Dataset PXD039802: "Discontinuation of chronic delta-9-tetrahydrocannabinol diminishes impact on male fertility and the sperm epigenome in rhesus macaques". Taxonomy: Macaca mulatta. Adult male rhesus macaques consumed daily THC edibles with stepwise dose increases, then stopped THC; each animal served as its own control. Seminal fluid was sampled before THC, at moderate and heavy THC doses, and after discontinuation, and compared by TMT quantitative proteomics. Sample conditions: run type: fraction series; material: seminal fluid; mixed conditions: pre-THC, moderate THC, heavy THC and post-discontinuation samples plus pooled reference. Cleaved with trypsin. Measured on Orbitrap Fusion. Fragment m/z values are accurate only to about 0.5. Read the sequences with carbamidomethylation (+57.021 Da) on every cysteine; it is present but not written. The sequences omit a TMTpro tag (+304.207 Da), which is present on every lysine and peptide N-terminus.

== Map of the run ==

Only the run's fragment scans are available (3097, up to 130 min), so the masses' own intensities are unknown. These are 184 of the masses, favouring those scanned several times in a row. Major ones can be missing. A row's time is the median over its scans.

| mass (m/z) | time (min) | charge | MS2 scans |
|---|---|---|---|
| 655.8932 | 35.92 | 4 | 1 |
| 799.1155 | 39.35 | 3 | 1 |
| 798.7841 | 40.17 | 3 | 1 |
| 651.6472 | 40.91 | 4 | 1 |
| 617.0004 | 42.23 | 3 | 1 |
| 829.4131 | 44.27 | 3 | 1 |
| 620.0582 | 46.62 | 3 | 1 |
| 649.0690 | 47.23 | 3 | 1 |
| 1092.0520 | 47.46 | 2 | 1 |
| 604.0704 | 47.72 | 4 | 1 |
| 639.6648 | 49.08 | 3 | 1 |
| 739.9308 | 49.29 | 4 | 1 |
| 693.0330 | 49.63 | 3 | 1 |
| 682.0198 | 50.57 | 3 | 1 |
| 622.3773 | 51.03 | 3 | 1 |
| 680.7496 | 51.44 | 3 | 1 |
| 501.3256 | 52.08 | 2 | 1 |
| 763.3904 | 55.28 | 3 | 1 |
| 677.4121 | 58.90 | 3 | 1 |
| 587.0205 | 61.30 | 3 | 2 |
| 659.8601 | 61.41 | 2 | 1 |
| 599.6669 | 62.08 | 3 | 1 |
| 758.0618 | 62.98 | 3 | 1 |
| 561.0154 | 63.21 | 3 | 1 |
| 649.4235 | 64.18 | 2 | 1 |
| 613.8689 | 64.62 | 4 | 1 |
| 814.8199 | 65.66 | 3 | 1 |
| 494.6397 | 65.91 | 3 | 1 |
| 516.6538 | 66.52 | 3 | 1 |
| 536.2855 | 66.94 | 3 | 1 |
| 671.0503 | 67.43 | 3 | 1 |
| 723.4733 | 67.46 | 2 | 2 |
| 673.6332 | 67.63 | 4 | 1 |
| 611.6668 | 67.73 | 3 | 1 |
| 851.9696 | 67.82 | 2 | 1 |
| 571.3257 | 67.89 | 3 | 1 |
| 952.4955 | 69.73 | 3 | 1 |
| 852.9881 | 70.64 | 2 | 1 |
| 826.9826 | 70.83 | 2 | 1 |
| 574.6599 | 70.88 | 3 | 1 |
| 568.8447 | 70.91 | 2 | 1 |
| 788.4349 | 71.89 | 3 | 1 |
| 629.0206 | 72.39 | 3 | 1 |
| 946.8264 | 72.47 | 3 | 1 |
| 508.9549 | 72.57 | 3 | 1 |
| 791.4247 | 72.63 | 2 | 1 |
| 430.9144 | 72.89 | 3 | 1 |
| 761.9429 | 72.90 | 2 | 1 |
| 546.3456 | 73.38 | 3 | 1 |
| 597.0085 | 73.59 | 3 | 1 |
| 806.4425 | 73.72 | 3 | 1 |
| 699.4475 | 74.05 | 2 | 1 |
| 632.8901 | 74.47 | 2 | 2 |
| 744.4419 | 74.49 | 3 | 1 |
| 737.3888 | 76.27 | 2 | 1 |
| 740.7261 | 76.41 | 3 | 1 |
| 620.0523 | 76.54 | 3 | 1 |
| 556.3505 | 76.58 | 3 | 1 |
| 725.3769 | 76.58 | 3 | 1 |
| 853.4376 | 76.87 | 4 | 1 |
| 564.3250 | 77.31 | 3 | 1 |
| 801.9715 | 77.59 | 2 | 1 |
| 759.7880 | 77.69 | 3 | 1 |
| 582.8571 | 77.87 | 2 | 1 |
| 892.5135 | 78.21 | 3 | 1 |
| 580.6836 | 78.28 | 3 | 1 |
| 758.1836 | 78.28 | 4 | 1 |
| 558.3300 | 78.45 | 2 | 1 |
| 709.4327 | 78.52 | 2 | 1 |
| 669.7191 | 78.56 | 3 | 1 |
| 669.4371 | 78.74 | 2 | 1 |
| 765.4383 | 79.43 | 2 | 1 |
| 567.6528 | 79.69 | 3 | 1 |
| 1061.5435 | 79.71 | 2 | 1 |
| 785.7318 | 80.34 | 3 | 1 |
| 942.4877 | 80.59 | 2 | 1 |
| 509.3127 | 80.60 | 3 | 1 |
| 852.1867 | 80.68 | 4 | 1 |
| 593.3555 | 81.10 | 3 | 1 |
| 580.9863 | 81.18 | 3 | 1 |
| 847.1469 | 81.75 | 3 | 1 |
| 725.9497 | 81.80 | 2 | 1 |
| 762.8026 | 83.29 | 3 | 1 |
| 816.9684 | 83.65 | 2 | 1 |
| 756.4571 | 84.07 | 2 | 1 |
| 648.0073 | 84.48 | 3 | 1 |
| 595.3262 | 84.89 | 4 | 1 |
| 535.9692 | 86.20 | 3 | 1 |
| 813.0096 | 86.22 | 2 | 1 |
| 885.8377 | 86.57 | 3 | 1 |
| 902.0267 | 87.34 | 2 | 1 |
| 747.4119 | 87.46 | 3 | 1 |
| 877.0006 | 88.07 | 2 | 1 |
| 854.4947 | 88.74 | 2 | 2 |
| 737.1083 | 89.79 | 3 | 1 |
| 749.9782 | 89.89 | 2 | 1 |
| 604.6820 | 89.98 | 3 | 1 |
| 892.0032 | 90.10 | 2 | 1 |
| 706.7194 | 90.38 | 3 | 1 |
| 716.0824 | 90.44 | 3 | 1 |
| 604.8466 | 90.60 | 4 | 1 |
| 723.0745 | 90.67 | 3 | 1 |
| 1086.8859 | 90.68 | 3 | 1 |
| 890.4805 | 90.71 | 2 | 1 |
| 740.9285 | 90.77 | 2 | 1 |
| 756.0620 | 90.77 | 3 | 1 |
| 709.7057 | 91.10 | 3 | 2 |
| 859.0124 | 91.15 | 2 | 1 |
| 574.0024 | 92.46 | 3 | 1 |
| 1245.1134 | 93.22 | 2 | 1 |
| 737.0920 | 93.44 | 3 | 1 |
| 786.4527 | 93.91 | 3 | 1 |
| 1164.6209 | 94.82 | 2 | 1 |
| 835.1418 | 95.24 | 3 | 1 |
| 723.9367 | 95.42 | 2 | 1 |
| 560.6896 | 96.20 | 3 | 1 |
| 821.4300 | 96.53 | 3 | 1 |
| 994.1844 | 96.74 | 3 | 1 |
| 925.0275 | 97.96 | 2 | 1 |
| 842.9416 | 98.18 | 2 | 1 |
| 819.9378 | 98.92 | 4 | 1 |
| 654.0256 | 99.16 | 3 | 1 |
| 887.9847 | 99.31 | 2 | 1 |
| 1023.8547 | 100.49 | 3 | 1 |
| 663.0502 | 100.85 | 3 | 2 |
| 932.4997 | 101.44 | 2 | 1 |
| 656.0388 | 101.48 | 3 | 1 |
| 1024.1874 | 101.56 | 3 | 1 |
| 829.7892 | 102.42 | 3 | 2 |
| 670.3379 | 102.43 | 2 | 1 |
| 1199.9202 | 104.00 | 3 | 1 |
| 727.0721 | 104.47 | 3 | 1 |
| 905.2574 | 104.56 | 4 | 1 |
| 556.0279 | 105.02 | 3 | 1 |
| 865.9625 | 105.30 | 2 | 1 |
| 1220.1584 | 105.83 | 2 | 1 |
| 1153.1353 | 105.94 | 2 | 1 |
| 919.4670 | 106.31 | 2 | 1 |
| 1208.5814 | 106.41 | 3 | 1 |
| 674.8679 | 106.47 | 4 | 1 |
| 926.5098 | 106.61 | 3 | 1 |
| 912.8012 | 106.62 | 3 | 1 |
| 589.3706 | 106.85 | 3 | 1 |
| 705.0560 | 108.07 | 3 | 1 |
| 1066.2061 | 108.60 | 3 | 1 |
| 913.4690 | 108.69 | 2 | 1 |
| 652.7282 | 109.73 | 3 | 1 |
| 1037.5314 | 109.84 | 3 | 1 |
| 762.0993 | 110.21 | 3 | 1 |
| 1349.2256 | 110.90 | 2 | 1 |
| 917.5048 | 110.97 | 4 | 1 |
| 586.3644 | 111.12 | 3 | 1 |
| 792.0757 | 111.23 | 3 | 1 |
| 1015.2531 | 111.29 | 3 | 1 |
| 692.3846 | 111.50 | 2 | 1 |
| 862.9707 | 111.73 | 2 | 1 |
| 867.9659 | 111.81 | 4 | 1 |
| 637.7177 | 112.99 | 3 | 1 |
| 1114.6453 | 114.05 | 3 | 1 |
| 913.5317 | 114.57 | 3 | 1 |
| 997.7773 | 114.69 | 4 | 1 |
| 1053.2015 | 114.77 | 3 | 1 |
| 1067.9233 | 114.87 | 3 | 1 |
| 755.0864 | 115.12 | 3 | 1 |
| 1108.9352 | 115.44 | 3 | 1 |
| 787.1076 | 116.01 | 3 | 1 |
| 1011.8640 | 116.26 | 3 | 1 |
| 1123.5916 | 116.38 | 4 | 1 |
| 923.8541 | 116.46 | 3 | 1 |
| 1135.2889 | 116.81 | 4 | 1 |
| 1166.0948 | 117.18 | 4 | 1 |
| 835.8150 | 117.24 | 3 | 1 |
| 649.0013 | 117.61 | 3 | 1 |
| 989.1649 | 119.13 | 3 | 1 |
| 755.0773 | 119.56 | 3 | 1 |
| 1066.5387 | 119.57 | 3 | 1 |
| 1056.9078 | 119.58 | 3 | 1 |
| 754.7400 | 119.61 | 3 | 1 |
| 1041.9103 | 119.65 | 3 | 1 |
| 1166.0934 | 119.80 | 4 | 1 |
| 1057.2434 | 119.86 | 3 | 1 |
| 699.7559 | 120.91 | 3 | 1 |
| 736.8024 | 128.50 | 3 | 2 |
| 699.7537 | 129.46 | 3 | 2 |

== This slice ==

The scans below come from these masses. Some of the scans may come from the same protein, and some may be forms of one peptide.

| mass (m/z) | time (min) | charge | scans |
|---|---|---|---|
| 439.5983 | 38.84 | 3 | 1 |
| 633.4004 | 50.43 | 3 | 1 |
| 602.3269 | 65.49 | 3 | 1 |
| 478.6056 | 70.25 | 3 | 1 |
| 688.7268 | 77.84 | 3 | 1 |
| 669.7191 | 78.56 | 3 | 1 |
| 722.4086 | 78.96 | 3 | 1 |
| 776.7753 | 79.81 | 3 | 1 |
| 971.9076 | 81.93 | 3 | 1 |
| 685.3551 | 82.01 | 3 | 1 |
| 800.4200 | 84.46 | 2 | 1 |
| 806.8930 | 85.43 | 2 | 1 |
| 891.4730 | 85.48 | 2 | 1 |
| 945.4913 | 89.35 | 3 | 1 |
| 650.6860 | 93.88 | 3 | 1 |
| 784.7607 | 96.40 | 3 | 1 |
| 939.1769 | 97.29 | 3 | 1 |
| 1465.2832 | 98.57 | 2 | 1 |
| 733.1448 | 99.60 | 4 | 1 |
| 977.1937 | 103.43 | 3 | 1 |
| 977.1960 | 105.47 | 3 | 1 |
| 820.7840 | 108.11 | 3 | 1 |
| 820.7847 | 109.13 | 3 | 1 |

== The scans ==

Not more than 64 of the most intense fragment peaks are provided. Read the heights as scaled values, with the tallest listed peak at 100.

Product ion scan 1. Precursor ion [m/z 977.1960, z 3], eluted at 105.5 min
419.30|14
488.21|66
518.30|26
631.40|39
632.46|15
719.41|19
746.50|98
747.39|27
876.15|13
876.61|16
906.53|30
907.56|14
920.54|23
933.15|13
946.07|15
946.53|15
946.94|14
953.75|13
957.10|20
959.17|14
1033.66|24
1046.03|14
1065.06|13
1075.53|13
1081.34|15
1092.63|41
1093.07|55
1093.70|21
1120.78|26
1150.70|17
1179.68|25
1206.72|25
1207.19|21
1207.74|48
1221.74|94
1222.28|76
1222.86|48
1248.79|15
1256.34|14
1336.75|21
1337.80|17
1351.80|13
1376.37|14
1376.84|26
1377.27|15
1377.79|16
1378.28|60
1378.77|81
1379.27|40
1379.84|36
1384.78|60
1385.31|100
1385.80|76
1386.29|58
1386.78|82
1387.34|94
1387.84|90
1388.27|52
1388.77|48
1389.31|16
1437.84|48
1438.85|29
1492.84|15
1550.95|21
Annotation:
488.21  y4
920.54  y5
1033.66  y6
1120.78  y7
1207.74  y8
1336.75  y9
1437.84  y10
719.41  y10++
1550.95  y11
876.15  y13++
1093.07  y16++
1206.72  y18++
1256.34  y19++
419.30  b1
518.30  b2
631.40  b3
746.50  b4
906.53  b5
1179.68  b7
1492.84  b10
1221.74  b16++
1378.28  b19++
632.46  b3 M+1
747.39  b4 M+1
907.56  b5 M+1
1337.80  y9 M+1
1438.85  y10 M+1
Ranked matches:
  NVLDCCISLLTESSLKPTDR - 0.99

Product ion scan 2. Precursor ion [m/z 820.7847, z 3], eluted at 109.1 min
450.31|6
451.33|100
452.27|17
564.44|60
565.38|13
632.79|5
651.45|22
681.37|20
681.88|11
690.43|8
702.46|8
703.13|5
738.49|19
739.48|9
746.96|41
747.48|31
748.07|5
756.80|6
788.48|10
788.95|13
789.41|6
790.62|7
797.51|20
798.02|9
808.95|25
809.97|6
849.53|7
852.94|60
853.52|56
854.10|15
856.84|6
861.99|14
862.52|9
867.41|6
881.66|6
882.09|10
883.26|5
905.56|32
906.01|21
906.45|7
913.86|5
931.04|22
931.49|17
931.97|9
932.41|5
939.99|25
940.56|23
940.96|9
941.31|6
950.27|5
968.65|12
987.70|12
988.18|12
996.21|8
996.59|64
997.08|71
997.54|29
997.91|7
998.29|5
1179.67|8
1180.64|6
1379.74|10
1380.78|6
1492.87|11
Relative to scan 1, the neutral mass is about 469.23 Da lighter. Shared peaks include that scan's b7 and b10. Shifted by that mass: scan 1's y5 to 451.33 (y1 here), y6 to 564.44 (y2 here), y7 to 651.45 (y3 here), y8 to 738.49 (y4 here), y9 to 867.41 (y5 here).
Annotation:
451.33  y1
564.44  y2
651.45  y3
738.49  y4
867.41  y5
968.65  y6
1179.67  b7
1379.74  b9
690.43  b9++
1492.87  b10
746.96  b10++
797.51  b11++
861.99  b12++
905.56  b13++
681.37  b9-H2O++
788.48  b11-H2O++
852.94  b12-H2O++
939.99  b14-H2O++
996.59  b15-H2O++
452.27  y1 M+1
565.38  y2 M+1
739.48  y4 M+1
1180.64  b7 M+1
1380.78  b9 M+1
Ranked matches:
  NVLDCCISLLTESSLK - 0.99

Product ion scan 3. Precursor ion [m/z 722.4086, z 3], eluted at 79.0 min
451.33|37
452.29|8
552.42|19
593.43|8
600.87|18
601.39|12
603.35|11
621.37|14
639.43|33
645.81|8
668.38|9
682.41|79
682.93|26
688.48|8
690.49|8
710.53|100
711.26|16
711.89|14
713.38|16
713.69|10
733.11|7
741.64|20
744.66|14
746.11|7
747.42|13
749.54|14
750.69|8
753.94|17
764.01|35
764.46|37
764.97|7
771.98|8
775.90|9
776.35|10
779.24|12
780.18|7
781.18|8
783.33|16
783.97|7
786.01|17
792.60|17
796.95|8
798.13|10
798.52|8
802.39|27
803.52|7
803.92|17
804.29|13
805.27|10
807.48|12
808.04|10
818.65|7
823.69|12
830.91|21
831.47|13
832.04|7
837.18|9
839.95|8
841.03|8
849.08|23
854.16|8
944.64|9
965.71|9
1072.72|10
Annotation:
451.33  y1
552.42  y2
639.43  y3
802.39  y4
621.37  b4
831.47  b6
944.64  b7
1072.72  b8
600.87  b9++
682.41  b10++
764.01  b11++
807.48  b12++
603.35  b4-H2O
849.08  b13-H2O++
593.43  a4
690.49  a5
452.29  y1 M+1
Ranked matches:
  TGSAPILQQYYSTK - 0.99

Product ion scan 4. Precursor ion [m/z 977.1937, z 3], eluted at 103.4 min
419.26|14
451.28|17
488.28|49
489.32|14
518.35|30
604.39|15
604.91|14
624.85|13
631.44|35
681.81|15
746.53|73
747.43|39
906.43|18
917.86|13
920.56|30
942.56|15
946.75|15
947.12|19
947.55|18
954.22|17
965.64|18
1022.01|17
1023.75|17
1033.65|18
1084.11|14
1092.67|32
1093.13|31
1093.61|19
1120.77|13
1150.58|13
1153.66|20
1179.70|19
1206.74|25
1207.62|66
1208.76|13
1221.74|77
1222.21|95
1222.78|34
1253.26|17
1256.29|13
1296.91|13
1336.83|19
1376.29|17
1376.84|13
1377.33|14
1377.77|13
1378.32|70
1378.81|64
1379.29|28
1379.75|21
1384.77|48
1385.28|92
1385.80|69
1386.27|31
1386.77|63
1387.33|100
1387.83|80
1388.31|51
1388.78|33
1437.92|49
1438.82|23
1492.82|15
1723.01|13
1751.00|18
The same precursor as scan 1, but 2 min earlier. The peaks in common include that scan's y6, y7, y8, y9, y10, y16++, y18++ and y19++.
Annotation:
488.28  y4
920.56  y5
1033.65  y6
1120.77  y7
1207.62  y8
604.39  y8++
1336.83  y9
1437.92  y10
1751.00  y13
1092.67  y16++
1150.58  y17++
1206.74  y18++
1256.29  y19++
419.26  b1
518.35  b2
631.44  b3
746.53  b4
906.43  b5
1179.70  b7
1492.82  b10
1723.01  b12
1221.74  b16++
1378.32  b19++
489.32  y4 M+1
747.43  b4 M+1
1208.76  y8 M+1
1438.82  y10 M+1
Ranked matches:
  NVLDCCISLLTESSLKPTDR - 0.99

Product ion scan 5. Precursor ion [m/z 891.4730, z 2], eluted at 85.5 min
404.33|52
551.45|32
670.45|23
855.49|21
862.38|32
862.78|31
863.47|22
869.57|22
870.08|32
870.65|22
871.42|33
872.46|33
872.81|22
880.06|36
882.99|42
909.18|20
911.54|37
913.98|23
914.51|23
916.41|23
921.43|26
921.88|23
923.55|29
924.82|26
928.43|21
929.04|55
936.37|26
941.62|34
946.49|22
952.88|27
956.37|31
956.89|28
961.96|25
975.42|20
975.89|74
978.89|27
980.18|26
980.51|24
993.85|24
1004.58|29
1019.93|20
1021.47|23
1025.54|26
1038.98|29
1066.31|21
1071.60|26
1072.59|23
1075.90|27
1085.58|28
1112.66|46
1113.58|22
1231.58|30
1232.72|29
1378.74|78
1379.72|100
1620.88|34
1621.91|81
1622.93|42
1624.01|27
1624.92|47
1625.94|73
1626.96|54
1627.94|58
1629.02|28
Annotation:
670.45  y6
911.54  y9
1071.60  y10
1231.58  y11
1378.74  y12
404.33  b1
551.45  b2
871.42  b4
928.43  b5
1025.54  b6
1112.66  b7
1113.58  b7 M+1
1232.72  y11 M+1
Ranked matches:
  VFCCGPSPLTAIR - 0.99

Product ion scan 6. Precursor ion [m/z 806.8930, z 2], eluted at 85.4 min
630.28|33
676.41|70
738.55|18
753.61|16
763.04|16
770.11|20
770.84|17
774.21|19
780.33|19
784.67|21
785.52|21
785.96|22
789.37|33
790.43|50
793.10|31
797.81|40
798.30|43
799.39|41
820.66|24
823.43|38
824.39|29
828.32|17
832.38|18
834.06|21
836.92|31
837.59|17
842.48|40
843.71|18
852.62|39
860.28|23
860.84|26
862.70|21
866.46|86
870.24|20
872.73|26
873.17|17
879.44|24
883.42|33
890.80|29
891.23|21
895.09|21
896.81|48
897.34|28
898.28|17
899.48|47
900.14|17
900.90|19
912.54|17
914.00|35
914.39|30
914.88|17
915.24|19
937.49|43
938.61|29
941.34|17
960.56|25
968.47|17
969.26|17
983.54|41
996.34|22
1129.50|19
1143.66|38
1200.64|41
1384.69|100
Annotation:
630.28  y6
790.43  y7
937.49  y8
676.41  b4
823.43  b5
983.54  b6
1143.66  b7
1200.64  b8
1384.69  b10
798.30  parent-H2O++
938.61  y8 M+1
Ranked matches:
  SQGVFCCGPSPL - 0.99

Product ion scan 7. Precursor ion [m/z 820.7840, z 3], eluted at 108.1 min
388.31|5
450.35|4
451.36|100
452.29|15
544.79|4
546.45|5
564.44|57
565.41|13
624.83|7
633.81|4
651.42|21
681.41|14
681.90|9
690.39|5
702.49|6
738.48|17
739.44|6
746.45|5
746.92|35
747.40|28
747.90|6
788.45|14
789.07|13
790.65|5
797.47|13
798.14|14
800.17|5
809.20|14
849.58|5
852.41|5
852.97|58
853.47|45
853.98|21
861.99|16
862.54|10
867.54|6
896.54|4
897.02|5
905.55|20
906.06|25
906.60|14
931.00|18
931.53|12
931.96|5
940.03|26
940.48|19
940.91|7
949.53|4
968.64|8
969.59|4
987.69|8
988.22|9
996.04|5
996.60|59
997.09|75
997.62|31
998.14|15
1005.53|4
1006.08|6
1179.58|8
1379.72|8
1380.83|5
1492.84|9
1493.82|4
Same precursor as scan 2. The peaks in common include scan 2's b12++, b13++, y1, y2, y3, y4, y5 and y6.
Annotation:
451.36  y1
564.44  y2
651.42  y3
738.48  y4
867.54  y5
968.64  y6
746.45  b4
1179.58  b7
633.81  b8++
1379.72  b9
690.39  b9++
1492.84  b10
746.92  b10++
797.47  b11++
861.99  b12++
905.55  b13++
1005.53  b15++
546.45  y2-H2O
624.83  b8-H2O++
681.41  b9-H2O++
788.45  b11-H2O++
852.97  b12-H2O++
896.54  b13-H2O++
940.03  b14-H2O++
996.60  b15-H2O++
452.29  y1 M+1
565.41  y2 M+1
739.44  y4 M+1
969.59  y6 M+1
1380.83  b9 M+1
1493.82  b10 M+1
Ranked matches:
  NVLDCCISLLTESSLK - 0.99

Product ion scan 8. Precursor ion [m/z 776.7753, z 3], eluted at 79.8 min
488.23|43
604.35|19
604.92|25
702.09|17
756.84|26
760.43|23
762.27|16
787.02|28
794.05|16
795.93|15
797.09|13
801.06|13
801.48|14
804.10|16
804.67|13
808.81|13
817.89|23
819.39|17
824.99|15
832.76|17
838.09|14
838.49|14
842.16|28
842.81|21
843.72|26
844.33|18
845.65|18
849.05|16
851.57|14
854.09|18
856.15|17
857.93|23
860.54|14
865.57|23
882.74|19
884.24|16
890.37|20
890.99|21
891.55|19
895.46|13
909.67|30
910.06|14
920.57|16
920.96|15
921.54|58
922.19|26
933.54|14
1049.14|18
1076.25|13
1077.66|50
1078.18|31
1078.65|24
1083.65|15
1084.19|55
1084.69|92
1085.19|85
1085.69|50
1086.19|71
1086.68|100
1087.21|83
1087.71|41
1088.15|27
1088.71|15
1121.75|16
Relative to scan 4, this peptide measures about 601.26 Da lighter. Shared peaks include scan 4's y4, y5 and y8++. Moved by the same mass, divided by the ion's charge: that scan's b12 to 1121.75 (b7 here), b16++ to 921.54 (b11++ here), b19++ to 1077.66 (b14++ here).
Annotation:
488.23  y4
920.57  y5
604.35  y8++
832.76  y12++
1121.75  b7
921.54  b11++
1077.66  b14++
760.43  b4-H2O
Ranked matches:
  CISLLTESSLKPTDR - 0.55

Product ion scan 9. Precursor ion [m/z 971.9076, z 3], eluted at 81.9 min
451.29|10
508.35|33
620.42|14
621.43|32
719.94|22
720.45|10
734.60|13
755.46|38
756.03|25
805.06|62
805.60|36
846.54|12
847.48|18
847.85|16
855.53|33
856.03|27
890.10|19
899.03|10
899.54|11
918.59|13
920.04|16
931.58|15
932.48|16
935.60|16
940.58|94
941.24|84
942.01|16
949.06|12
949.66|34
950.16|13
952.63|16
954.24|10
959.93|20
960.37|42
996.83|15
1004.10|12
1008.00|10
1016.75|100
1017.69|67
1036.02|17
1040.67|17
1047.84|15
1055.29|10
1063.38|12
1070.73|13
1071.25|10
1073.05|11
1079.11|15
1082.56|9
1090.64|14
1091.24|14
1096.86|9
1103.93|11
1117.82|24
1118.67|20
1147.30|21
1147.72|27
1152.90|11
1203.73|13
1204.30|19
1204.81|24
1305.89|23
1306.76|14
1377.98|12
Annotation:
451.29  y1
508.35  y2
621.43  y3
734.60  y4
805.60  y5
1016.75  y7
1117.82  y8
1204.81  y9
1305.89  y10
952.63  y16++
719.94  b8++
755.46  b9++
805.06  b10++
855.53  b11++
899.03  b12++
949.66  b13++
1055.29  b15++
1090.64  b16++
1147.30  b17++
1203.73  b18++
940.58  b13-H2O++
1017.69  y7 M+1
1118.67  y8 M+1
1306.76  y10 M+1
Ranked matches:
  ESGKEVTVAVTSTPNAILGK - 0.99

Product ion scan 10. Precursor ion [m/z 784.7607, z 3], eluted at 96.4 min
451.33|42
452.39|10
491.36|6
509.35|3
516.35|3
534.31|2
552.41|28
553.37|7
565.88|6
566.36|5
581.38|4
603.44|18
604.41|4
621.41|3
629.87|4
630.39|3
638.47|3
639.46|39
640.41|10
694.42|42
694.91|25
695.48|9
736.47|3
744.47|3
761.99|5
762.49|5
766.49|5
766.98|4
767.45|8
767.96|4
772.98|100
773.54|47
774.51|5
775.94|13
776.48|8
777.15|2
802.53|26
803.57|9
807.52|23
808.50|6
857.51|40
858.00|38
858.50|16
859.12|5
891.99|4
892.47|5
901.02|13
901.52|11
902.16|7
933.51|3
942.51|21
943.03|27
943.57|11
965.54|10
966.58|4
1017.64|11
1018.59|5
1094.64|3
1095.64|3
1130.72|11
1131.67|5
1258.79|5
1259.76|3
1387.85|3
Compared with scan 3, this peptide measures about 187.06 Da heavier. The peaks in common include scan 3's y1, y2, y3 and y4. Moved by the same mass, divided by the ion's charge: scan 3's b9++ to 694.42 (b10++ here), b10++ to 775.94 (b11++ here), b11++ to 857.51 (b12++ here), b12++ to 901.02 (b13++ here).
Annotation:
451.33  y1
552.41  y2
639.46  y3
802.53  y4
965.54  y5
1094.64  y6
772.98  y10++
491.36  b1
736.47  b4
807.52  b5
1017.64  b7
509.35  b7++
1130.72  b8
565.88  b8++
1258.79  b9
629.87  b9++
1387.85  b10
694.42  b10++
775.94  b11++
857.51  b12++
901.02  b13++
766.98  b11-H2O++
891.99  b13-H2O++
942.51  b14-H2O++
452.39  y1 M+1
553.37  y2 M+1
640.41  y3 M+1
803.57  y4 M+1
808.50  b5 M+1
966.58  y5 M+1
1018.59  b7 M+1
1095.64  y6 M+1
1131.67  b8 M+1
1259.76  b9 M+1
Ranked matches:
  WTGSAPILQQ[Deamidated]YYSTK - 0.85
  WTGSAPILQ[Deamidated]QYYSTK - 0.10
The doubt is over which residue is modified.

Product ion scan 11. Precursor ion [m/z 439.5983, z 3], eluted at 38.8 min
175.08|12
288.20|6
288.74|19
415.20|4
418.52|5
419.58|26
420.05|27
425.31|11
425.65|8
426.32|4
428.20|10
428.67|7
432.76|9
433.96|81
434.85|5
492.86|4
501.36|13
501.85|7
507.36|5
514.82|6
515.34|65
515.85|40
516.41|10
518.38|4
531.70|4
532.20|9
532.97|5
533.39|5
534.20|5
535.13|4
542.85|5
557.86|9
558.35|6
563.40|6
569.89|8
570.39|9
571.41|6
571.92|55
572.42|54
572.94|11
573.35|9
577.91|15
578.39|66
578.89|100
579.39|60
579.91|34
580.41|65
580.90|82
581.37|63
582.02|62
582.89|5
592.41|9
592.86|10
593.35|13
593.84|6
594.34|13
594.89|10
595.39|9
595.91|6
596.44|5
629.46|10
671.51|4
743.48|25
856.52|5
Annotation:
175.08  y1
288.20  y2
425.31  y3
572.42  y4
671.51  y5
856.52  y7
428.67  y7++
518.38  b2
515.34  b6++
571.92  b7++
501.36  b2-NH3
629.46  b3-NH3
433.96  parent-H2O+++
Ranked matches:
  RGQVFHLR - 0.98

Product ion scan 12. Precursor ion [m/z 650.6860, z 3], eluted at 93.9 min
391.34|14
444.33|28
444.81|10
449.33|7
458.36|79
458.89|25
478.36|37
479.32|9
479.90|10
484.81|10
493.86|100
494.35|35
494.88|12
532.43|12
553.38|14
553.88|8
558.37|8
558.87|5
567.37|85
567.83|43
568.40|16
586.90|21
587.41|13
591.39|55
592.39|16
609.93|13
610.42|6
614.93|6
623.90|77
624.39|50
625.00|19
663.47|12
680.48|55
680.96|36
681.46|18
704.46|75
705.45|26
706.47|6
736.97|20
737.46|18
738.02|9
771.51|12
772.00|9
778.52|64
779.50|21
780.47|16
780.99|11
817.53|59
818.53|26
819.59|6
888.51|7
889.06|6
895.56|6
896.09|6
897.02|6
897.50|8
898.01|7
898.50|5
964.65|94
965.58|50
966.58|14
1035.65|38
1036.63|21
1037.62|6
Annotation:
391.34  y3
478.36  y4
591.39  y5
704.46  y6
817.53  y7
964.65  y8
1035.65  y9
586.90  y10++
532.43  b2
663.47  b3
778.52  b4
458.36  b5++
493.86  b6++
567.37  b7++
623.90  b8++
680.48  b9++
736.97  b10++
888.51  b13++
897.50  b5-H2O
558.37  b7-H2O++
614.93  b8-H2O++
771.51  b11-H2O++
479.32  y4 M+1
592.39  y5 M+1
705.45  y6 M+1
779.50  b4 M+1
818.53  y7 M+1
965.58  y8 M+1
1036.63  y9 M+1
Ranked matches:
  QVMDHAFLLLSSER - 0.99

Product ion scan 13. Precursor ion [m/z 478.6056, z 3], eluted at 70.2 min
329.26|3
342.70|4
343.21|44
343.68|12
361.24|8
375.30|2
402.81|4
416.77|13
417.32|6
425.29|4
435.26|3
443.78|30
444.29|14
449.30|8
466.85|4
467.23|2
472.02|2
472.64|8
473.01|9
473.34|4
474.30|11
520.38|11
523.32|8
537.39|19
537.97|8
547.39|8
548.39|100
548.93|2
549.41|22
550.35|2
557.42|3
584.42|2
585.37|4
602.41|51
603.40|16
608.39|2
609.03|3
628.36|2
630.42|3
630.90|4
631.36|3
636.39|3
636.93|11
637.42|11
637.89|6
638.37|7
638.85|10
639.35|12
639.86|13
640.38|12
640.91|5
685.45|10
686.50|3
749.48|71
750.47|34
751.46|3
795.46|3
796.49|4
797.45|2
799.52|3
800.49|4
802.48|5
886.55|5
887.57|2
Annotation:
361.24  y2
474.30  y3
602.41  y4
749.48  y5
375.30  y5++
886.55  y6
443.78  y6++
449.30  b2
548.39  b3
685.45  b4
343.68  b4++
416.77  b5++
537.39  b7++
630.42  b8++
520.38  a3
473.01  parent-H2O+++
603.40  y4 M+1
686.50  b4 M+1
750.47  y5 M+1
887.57  y6 M+1
Ranked matches:
  SGVHFQLWR - 0.99

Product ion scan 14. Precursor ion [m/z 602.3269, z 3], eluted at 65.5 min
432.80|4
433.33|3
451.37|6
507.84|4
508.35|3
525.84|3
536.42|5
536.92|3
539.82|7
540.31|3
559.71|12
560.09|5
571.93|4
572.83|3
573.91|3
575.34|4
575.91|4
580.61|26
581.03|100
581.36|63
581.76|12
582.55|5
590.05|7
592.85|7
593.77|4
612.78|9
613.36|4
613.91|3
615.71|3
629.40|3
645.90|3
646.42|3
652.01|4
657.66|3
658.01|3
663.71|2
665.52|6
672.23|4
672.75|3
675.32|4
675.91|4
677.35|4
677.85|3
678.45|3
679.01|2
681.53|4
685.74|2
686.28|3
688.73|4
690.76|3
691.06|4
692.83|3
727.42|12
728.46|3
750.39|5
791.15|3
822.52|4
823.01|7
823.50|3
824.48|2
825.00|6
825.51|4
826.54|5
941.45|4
Annotation:
451.37  y1
580.61  y2
727.42  y3
681.53  b4
728.46  y3 M+1
Ranked matches:
  AM[Oxidation]SAM[Oxidation]IHFEK - 0.90

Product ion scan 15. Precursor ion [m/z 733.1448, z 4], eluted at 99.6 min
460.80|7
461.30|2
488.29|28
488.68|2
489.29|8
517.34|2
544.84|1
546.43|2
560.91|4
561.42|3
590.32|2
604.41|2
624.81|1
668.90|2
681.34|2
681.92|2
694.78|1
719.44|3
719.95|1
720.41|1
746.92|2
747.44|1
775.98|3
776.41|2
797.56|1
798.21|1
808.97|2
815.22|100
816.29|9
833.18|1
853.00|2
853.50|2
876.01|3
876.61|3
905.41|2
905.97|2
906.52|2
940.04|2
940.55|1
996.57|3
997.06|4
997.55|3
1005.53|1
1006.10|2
Same neutral mass as scan 1, in a different charge state, but 6 min earlier. Recurring here: that scan's y4, y10++ and y13++.
Annotation:
488.29  y4
460.80  y5++
560.91  y7++
719.44  y10++
775.98  y11++
876.01  y13++
905.41  b13++
853.00  b12-H2O++
996.57  b15-H2O++
Ranked matches:
  NVLDCCISLLTESSLKPTDR - 0.99

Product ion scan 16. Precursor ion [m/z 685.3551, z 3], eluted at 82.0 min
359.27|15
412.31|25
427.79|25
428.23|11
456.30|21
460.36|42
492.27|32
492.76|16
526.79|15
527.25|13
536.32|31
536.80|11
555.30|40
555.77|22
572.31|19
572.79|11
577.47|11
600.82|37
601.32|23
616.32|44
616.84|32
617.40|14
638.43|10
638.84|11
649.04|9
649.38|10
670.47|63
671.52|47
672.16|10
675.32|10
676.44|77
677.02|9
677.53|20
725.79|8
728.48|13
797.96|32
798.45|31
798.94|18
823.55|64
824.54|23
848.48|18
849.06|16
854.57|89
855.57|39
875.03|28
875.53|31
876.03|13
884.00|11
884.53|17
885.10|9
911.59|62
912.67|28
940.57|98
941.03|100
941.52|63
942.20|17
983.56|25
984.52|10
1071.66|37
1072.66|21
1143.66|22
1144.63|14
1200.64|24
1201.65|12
Compared with scan 5, this peptide measures about 272.11 Da heavier. Recurring here: scan 5's y6, y9 and y10. Moved by the same mass: scan 5's b1 to 676.44 (b4 here), b2 to 823.55 (b5 here), b4 to 1143.66 (b7 here), b5 to 1200.64 (b8 here).
Annotation:
359.27  y3
460.36  y4
670.47  y6
854.57  y8
427.79  y8++
911.59  y9
456.30  y9++
1071.66  y10
536.32  y10++
616.32  y11++
577.47  b3
676.44  b4
823.55  b5
983.56  b6
1143.66  b7
1200.64  b8
600.82  b8++
649.38  b9++
797.96  b12++
848.48  b13++
884.00  b14++
940.57  b15++
875.03  b14-H2O++
492.27  a2
824.54  b5 M+1
855.57  y8 M+1
912.67  y9 M+1
984.52  b6 M+1
1072.66  y10 M+1
1144.63  b7 M+1
1201.65  b8 M+1
Ranked matches:
  SQGVFCCGPSPLTAIR - 0.99

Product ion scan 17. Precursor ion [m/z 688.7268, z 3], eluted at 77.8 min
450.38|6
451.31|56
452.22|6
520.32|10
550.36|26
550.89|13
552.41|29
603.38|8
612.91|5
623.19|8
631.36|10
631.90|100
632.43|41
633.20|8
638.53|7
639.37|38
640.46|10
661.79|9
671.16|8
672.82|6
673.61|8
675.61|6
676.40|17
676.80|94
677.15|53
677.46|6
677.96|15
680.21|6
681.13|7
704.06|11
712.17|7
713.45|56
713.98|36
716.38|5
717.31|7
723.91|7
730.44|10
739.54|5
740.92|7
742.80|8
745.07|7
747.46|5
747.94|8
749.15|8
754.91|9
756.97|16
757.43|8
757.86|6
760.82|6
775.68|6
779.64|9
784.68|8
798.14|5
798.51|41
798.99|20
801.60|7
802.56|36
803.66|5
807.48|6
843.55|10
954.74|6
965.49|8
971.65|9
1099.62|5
Relative to scan 3, the neutral mass is about 101.05 Da lighter. Recurring here: that scan's y1, y2, y3 and y4. Moved by the same mass, divided by the ion's charge: scan 3's b4 to 520.32 (b3 here), b6 to 730.44 (b5 here), b7 to 843.55 (b6 here), b8 to 971.65 (b7 here), b9++ to 550.36 (b8++ here).
Annotation:
451.31  y1
552.41  y2
639.37  y3
802.56  y4
965.49  y5
520.32  b3
730.44  b5
843.55  b6
971.65  b7
1099.62  b8
550.36  b8++
631.90  b9++
713.45  b10++
756.97  b11++
807.48  b12++
747.94  b11-H2O++
798.51  b12-H2O++
452.22  y1 M+1
640.46  y3 M+1
803.66  y4 M+1
Ranked matches:
  GSAPILQQYYSTK - 0.99

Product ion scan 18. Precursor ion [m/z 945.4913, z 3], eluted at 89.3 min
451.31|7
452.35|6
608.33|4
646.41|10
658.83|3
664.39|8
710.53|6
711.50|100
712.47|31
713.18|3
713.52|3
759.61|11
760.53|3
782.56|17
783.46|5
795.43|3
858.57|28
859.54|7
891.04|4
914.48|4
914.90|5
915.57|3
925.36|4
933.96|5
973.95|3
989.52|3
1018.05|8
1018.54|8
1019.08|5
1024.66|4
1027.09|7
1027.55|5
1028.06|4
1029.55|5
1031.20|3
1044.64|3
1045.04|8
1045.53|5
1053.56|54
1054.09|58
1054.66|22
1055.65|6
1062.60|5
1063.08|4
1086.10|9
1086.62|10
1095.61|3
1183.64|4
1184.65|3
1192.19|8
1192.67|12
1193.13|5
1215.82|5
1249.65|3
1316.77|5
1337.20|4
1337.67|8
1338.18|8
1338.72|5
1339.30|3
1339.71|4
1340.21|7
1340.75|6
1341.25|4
Annotation:
451.31  y1
711.50  y3
782.56  y4
1183.64  y8
646.41  b4
759.61  b5
858.57  b6
1215.82  b9
1316.77  b10
1027.09  b17++
1062.60  b18++
1192.67  b20++
1086.10  y17-H2O++
1053.56  b18-H2O++
712.47  y3 M+1
760.53  b5 M+1
783.46  y4 M+1
859.54  b6 M+1
1184.65  y8 M+1
Ranked matches:
  GQGVLVGNWTGDYQDGTAPYK - 0.99

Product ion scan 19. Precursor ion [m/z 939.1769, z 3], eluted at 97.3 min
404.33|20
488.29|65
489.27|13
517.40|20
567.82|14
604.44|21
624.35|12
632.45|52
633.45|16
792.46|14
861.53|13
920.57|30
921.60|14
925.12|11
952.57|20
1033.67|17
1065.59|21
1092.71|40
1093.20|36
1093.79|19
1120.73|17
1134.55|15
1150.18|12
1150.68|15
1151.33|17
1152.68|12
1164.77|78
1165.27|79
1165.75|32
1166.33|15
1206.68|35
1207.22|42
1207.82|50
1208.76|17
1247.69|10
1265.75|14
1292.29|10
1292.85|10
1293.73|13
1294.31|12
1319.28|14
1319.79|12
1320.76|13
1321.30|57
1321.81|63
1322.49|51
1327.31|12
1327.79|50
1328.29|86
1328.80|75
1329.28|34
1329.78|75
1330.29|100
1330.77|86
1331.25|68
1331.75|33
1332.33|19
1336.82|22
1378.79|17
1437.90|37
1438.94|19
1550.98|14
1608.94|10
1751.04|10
Compared with scan 4, the neutral mass is about 114.05 Da lighter. Recurring here: that scan's y7, y8, y9, y10, y13, y16++, y17++ and y18++. Shifted by that mass: that scan's b2 to 404.33 (b1 here), b3 to 517.40 (b2 here), b4 to 632.45 (b3 here), b5 to 792.46 (b4 here), b7 to 1065.59 (b6 here).
Annotation:
488.29  y4
920.57  y5
1033.67  y6
1120.73  y7
1207.82  y8
1336.82  y9
1437.90  y10
1550.98  y11
1751.04  y13
1092.71  y16++
1150.18  y17++
1206.68  y18++
404.33  b1
517.40  b2
632.45  b3
792.46  b4
952.57  b5
1065.59  b6
1152.68  b7
1265.75  b8
1378.79  b9
1608.94  b11
1164.77  b15++
1321.30  b18++
1319.79  y9-NH3
1134.55  b7-H2O
1247.69  b8-H2O
604.44  a3 or y8++
489.27  y4 M+1
633.45  b3 M+1
921.60  y5 M+1
1208.76  y8 M+1
1438.94  y10 M+1
Ranked matches:
  VLDCCISLLTESSLKPTDR - 0.99

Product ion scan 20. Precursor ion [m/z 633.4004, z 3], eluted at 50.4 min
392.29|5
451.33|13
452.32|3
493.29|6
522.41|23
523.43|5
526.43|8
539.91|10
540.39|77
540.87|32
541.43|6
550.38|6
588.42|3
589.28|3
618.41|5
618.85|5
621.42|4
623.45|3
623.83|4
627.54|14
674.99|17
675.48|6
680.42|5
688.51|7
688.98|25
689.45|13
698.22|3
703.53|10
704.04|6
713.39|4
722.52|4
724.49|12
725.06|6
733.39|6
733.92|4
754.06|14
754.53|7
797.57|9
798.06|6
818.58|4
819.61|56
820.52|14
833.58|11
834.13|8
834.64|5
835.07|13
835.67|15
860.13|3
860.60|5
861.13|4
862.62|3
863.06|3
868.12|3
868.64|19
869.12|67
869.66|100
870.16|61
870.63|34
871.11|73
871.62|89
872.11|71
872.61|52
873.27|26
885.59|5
Annotation:
451.33  y1
522.41  y2
722.52  y4
819.61  y5
674.99  y7++
703.53  y8++
754.06  y9++
392.29  b1
493.29  b2
550.38  b3
540.39  b5++
688.98  b8++
724.49  b9++
627.54  parent-H2O+++
452.32  y1 M+1
523.43  y2 M+1
820.52  y5 M+1
Ranked matches:
  STGPKPSIAK - 0.99

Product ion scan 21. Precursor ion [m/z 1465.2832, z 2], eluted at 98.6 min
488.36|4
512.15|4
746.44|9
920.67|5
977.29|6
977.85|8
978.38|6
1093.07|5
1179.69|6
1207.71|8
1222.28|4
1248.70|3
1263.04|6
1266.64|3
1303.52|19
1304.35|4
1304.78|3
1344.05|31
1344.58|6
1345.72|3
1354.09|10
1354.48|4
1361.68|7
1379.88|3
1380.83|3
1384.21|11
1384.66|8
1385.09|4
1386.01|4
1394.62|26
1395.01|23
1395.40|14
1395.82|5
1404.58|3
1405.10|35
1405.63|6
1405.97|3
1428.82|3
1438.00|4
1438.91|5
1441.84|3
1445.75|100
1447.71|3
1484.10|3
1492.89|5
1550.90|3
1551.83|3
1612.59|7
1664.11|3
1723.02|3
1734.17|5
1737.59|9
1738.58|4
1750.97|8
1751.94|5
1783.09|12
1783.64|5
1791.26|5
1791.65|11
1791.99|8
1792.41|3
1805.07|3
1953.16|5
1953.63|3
Same neutral mass as scan 4, in a different charge state, but 5 min earlier. Shared peaks include that scan's b4, b7, b10, b12, y4, y5, y8 and y13.
Annotation:
488.36  y4
920.67  y5
1207.71  y8
1550.90  y11
1664.11  y12
1750.97  y13
746.44  b4
1179.69  b7
1266.64  b8
1379.88  b9
1492.89  b10
1723.02  b12
1248.70  b8-H2O
1361.68  b9-H2O
1791.99  b13-H2O
1380.83  b9 M+1
1551.83  y11 M+1
1751.94  y13 M+1
Ranked matches:
  NVLDCCISLLTESSLKPTDR - 0.90

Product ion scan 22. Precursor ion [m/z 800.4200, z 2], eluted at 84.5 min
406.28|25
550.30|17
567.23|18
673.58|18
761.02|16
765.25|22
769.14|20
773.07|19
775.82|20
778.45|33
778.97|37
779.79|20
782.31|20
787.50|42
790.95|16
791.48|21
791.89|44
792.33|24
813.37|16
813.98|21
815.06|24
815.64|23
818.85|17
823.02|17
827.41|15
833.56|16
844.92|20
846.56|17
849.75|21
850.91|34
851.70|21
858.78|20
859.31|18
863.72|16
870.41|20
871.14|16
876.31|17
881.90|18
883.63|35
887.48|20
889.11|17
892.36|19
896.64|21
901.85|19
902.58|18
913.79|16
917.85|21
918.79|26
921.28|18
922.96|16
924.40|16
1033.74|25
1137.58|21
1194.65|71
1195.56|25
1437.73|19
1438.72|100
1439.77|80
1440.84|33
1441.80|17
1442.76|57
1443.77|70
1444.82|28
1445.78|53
Annotation:
567.23  y4
813.37  y6
1137.58  y9
1194.65  y10
406.28  b1
673.58  b4
787.50  b5
1033.74  b7
550.30  y4-NH3
791.89  parent-H2O++
1195.56  y10 M+1
Ranked matches:
  TGPLNFVTCMR - 0.98

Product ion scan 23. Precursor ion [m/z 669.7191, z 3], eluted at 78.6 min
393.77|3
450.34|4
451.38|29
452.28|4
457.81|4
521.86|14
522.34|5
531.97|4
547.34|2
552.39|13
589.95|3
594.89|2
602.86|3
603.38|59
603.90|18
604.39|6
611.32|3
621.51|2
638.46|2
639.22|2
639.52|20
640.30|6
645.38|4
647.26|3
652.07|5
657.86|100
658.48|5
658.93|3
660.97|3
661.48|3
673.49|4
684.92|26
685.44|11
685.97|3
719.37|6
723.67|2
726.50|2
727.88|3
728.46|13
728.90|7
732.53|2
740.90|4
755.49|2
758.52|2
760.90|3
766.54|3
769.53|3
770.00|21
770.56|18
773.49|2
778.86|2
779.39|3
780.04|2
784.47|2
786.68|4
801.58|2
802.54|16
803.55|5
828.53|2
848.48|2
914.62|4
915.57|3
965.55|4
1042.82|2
Relative to scan 17, this peptide measures about 57.02 Da lighter. Shared peaks include scan 17's y1, y2, y3, y4 and y5. Shifted by that mass, divided by the ion's charge: that scan's b5 to 673.49 (b4 here), b7 to 914.62 (b6 here), b8++ to 521.86 (b7++ here), b9++ to 603.38 (b8++ here), b10++ to 684.92 (b9++ here).
Annotation:
451.38  y1
552.39  y2
639.52  y3
802.54  y4
965.55  y5
547.34  y6++
673.49  b4
914.62  b6
521.86  b7++
603.38  b8++
684.92  b9++
728.46  b10++
770.00  b11-H2O++
452.28  y1 M+1
803.55  y4 M+1
915.57  b6 M+1
Ranked matches:
  SAPILQQYYSTK - 0.99

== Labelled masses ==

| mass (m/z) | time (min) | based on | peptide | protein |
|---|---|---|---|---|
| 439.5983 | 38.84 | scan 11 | RGQVFHLR | TGM4 |
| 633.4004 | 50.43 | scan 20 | STGPKPSIAK | TGM4 |
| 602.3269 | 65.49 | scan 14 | AM[Oxidation]SAM[Oxidation]IHFEK | TGM4 |
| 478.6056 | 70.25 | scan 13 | SGVHFQLWR | A1BG |
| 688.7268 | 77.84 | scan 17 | GSAPILQQYYSTK | TGM4 |
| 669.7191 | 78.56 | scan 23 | SAPILQQYYSTK | TGM4 |
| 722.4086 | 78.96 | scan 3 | TGSAPILQQYYSTK | TGM4 |
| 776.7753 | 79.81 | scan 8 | CISLLTESSLKPTDR (uncertain) | TGM4, if the peptide is right |
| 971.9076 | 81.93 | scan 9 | ESGKEVTVAVTSTPNAILGK | TGM4 |
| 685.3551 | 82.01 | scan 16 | SQGVFCCGPSPLTAIR | TGM4 |
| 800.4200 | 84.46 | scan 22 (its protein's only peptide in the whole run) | TGPLNFVTCMR | MED17 (rests on one peptide) |
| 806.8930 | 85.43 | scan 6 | SQGVFCCGPSPL | TGM4 |
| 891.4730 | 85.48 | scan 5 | VFCCGPSPLTAIR | TGM4 |
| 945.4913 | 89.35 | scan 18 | GQGVLVGNWTGDYQDGTAPYK | TGM4 |
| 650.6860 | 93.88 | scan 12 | QVMDHAFLLLSSER | TGM4 |
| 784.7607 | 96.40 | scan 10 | WTGSAPILQQ[Deamidated]YYSTK (site uncertain) | TGM4 |
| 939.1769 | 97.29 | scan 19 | VLDCCISLLTESSLKPTDR | TGM4 |
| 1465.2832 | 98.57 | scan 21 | NVLDCCISLLTESSLKPTDR | TGM4 |
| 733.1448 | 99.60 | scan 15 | NVLDCCISLLTESSLKPTDR | TGM4 |
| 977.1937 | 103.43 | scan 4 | NVLDCCISLLTESSLKPTDR | TGM4 |
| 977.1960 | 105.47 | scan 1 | NVLDCCISLLTESSLKPTDR | TGM4 |
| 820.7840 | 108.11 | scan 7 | NVLDCCISLLTESSLK | TGM4 |
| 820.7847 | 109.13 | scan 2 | NVLDCCISLLTESSLK | TGM4 |

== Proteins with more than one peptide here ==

- Scans 1, 2, 3, 4, 5, 6, 7, 9, 10, 11, 12, 14, 15, 16, 17, 18, 19, 20, 21 and 23: 16 peptides of Protein-glutamine gamma-glutamyltransferase 4 (TGM4, A0A5F8AHV0). These scans cover residues 38-45, 63-72, 96-115, 187-206, 215-260, 357-372 and 449-462 of its 684 residues. Scan 8 may belong here too.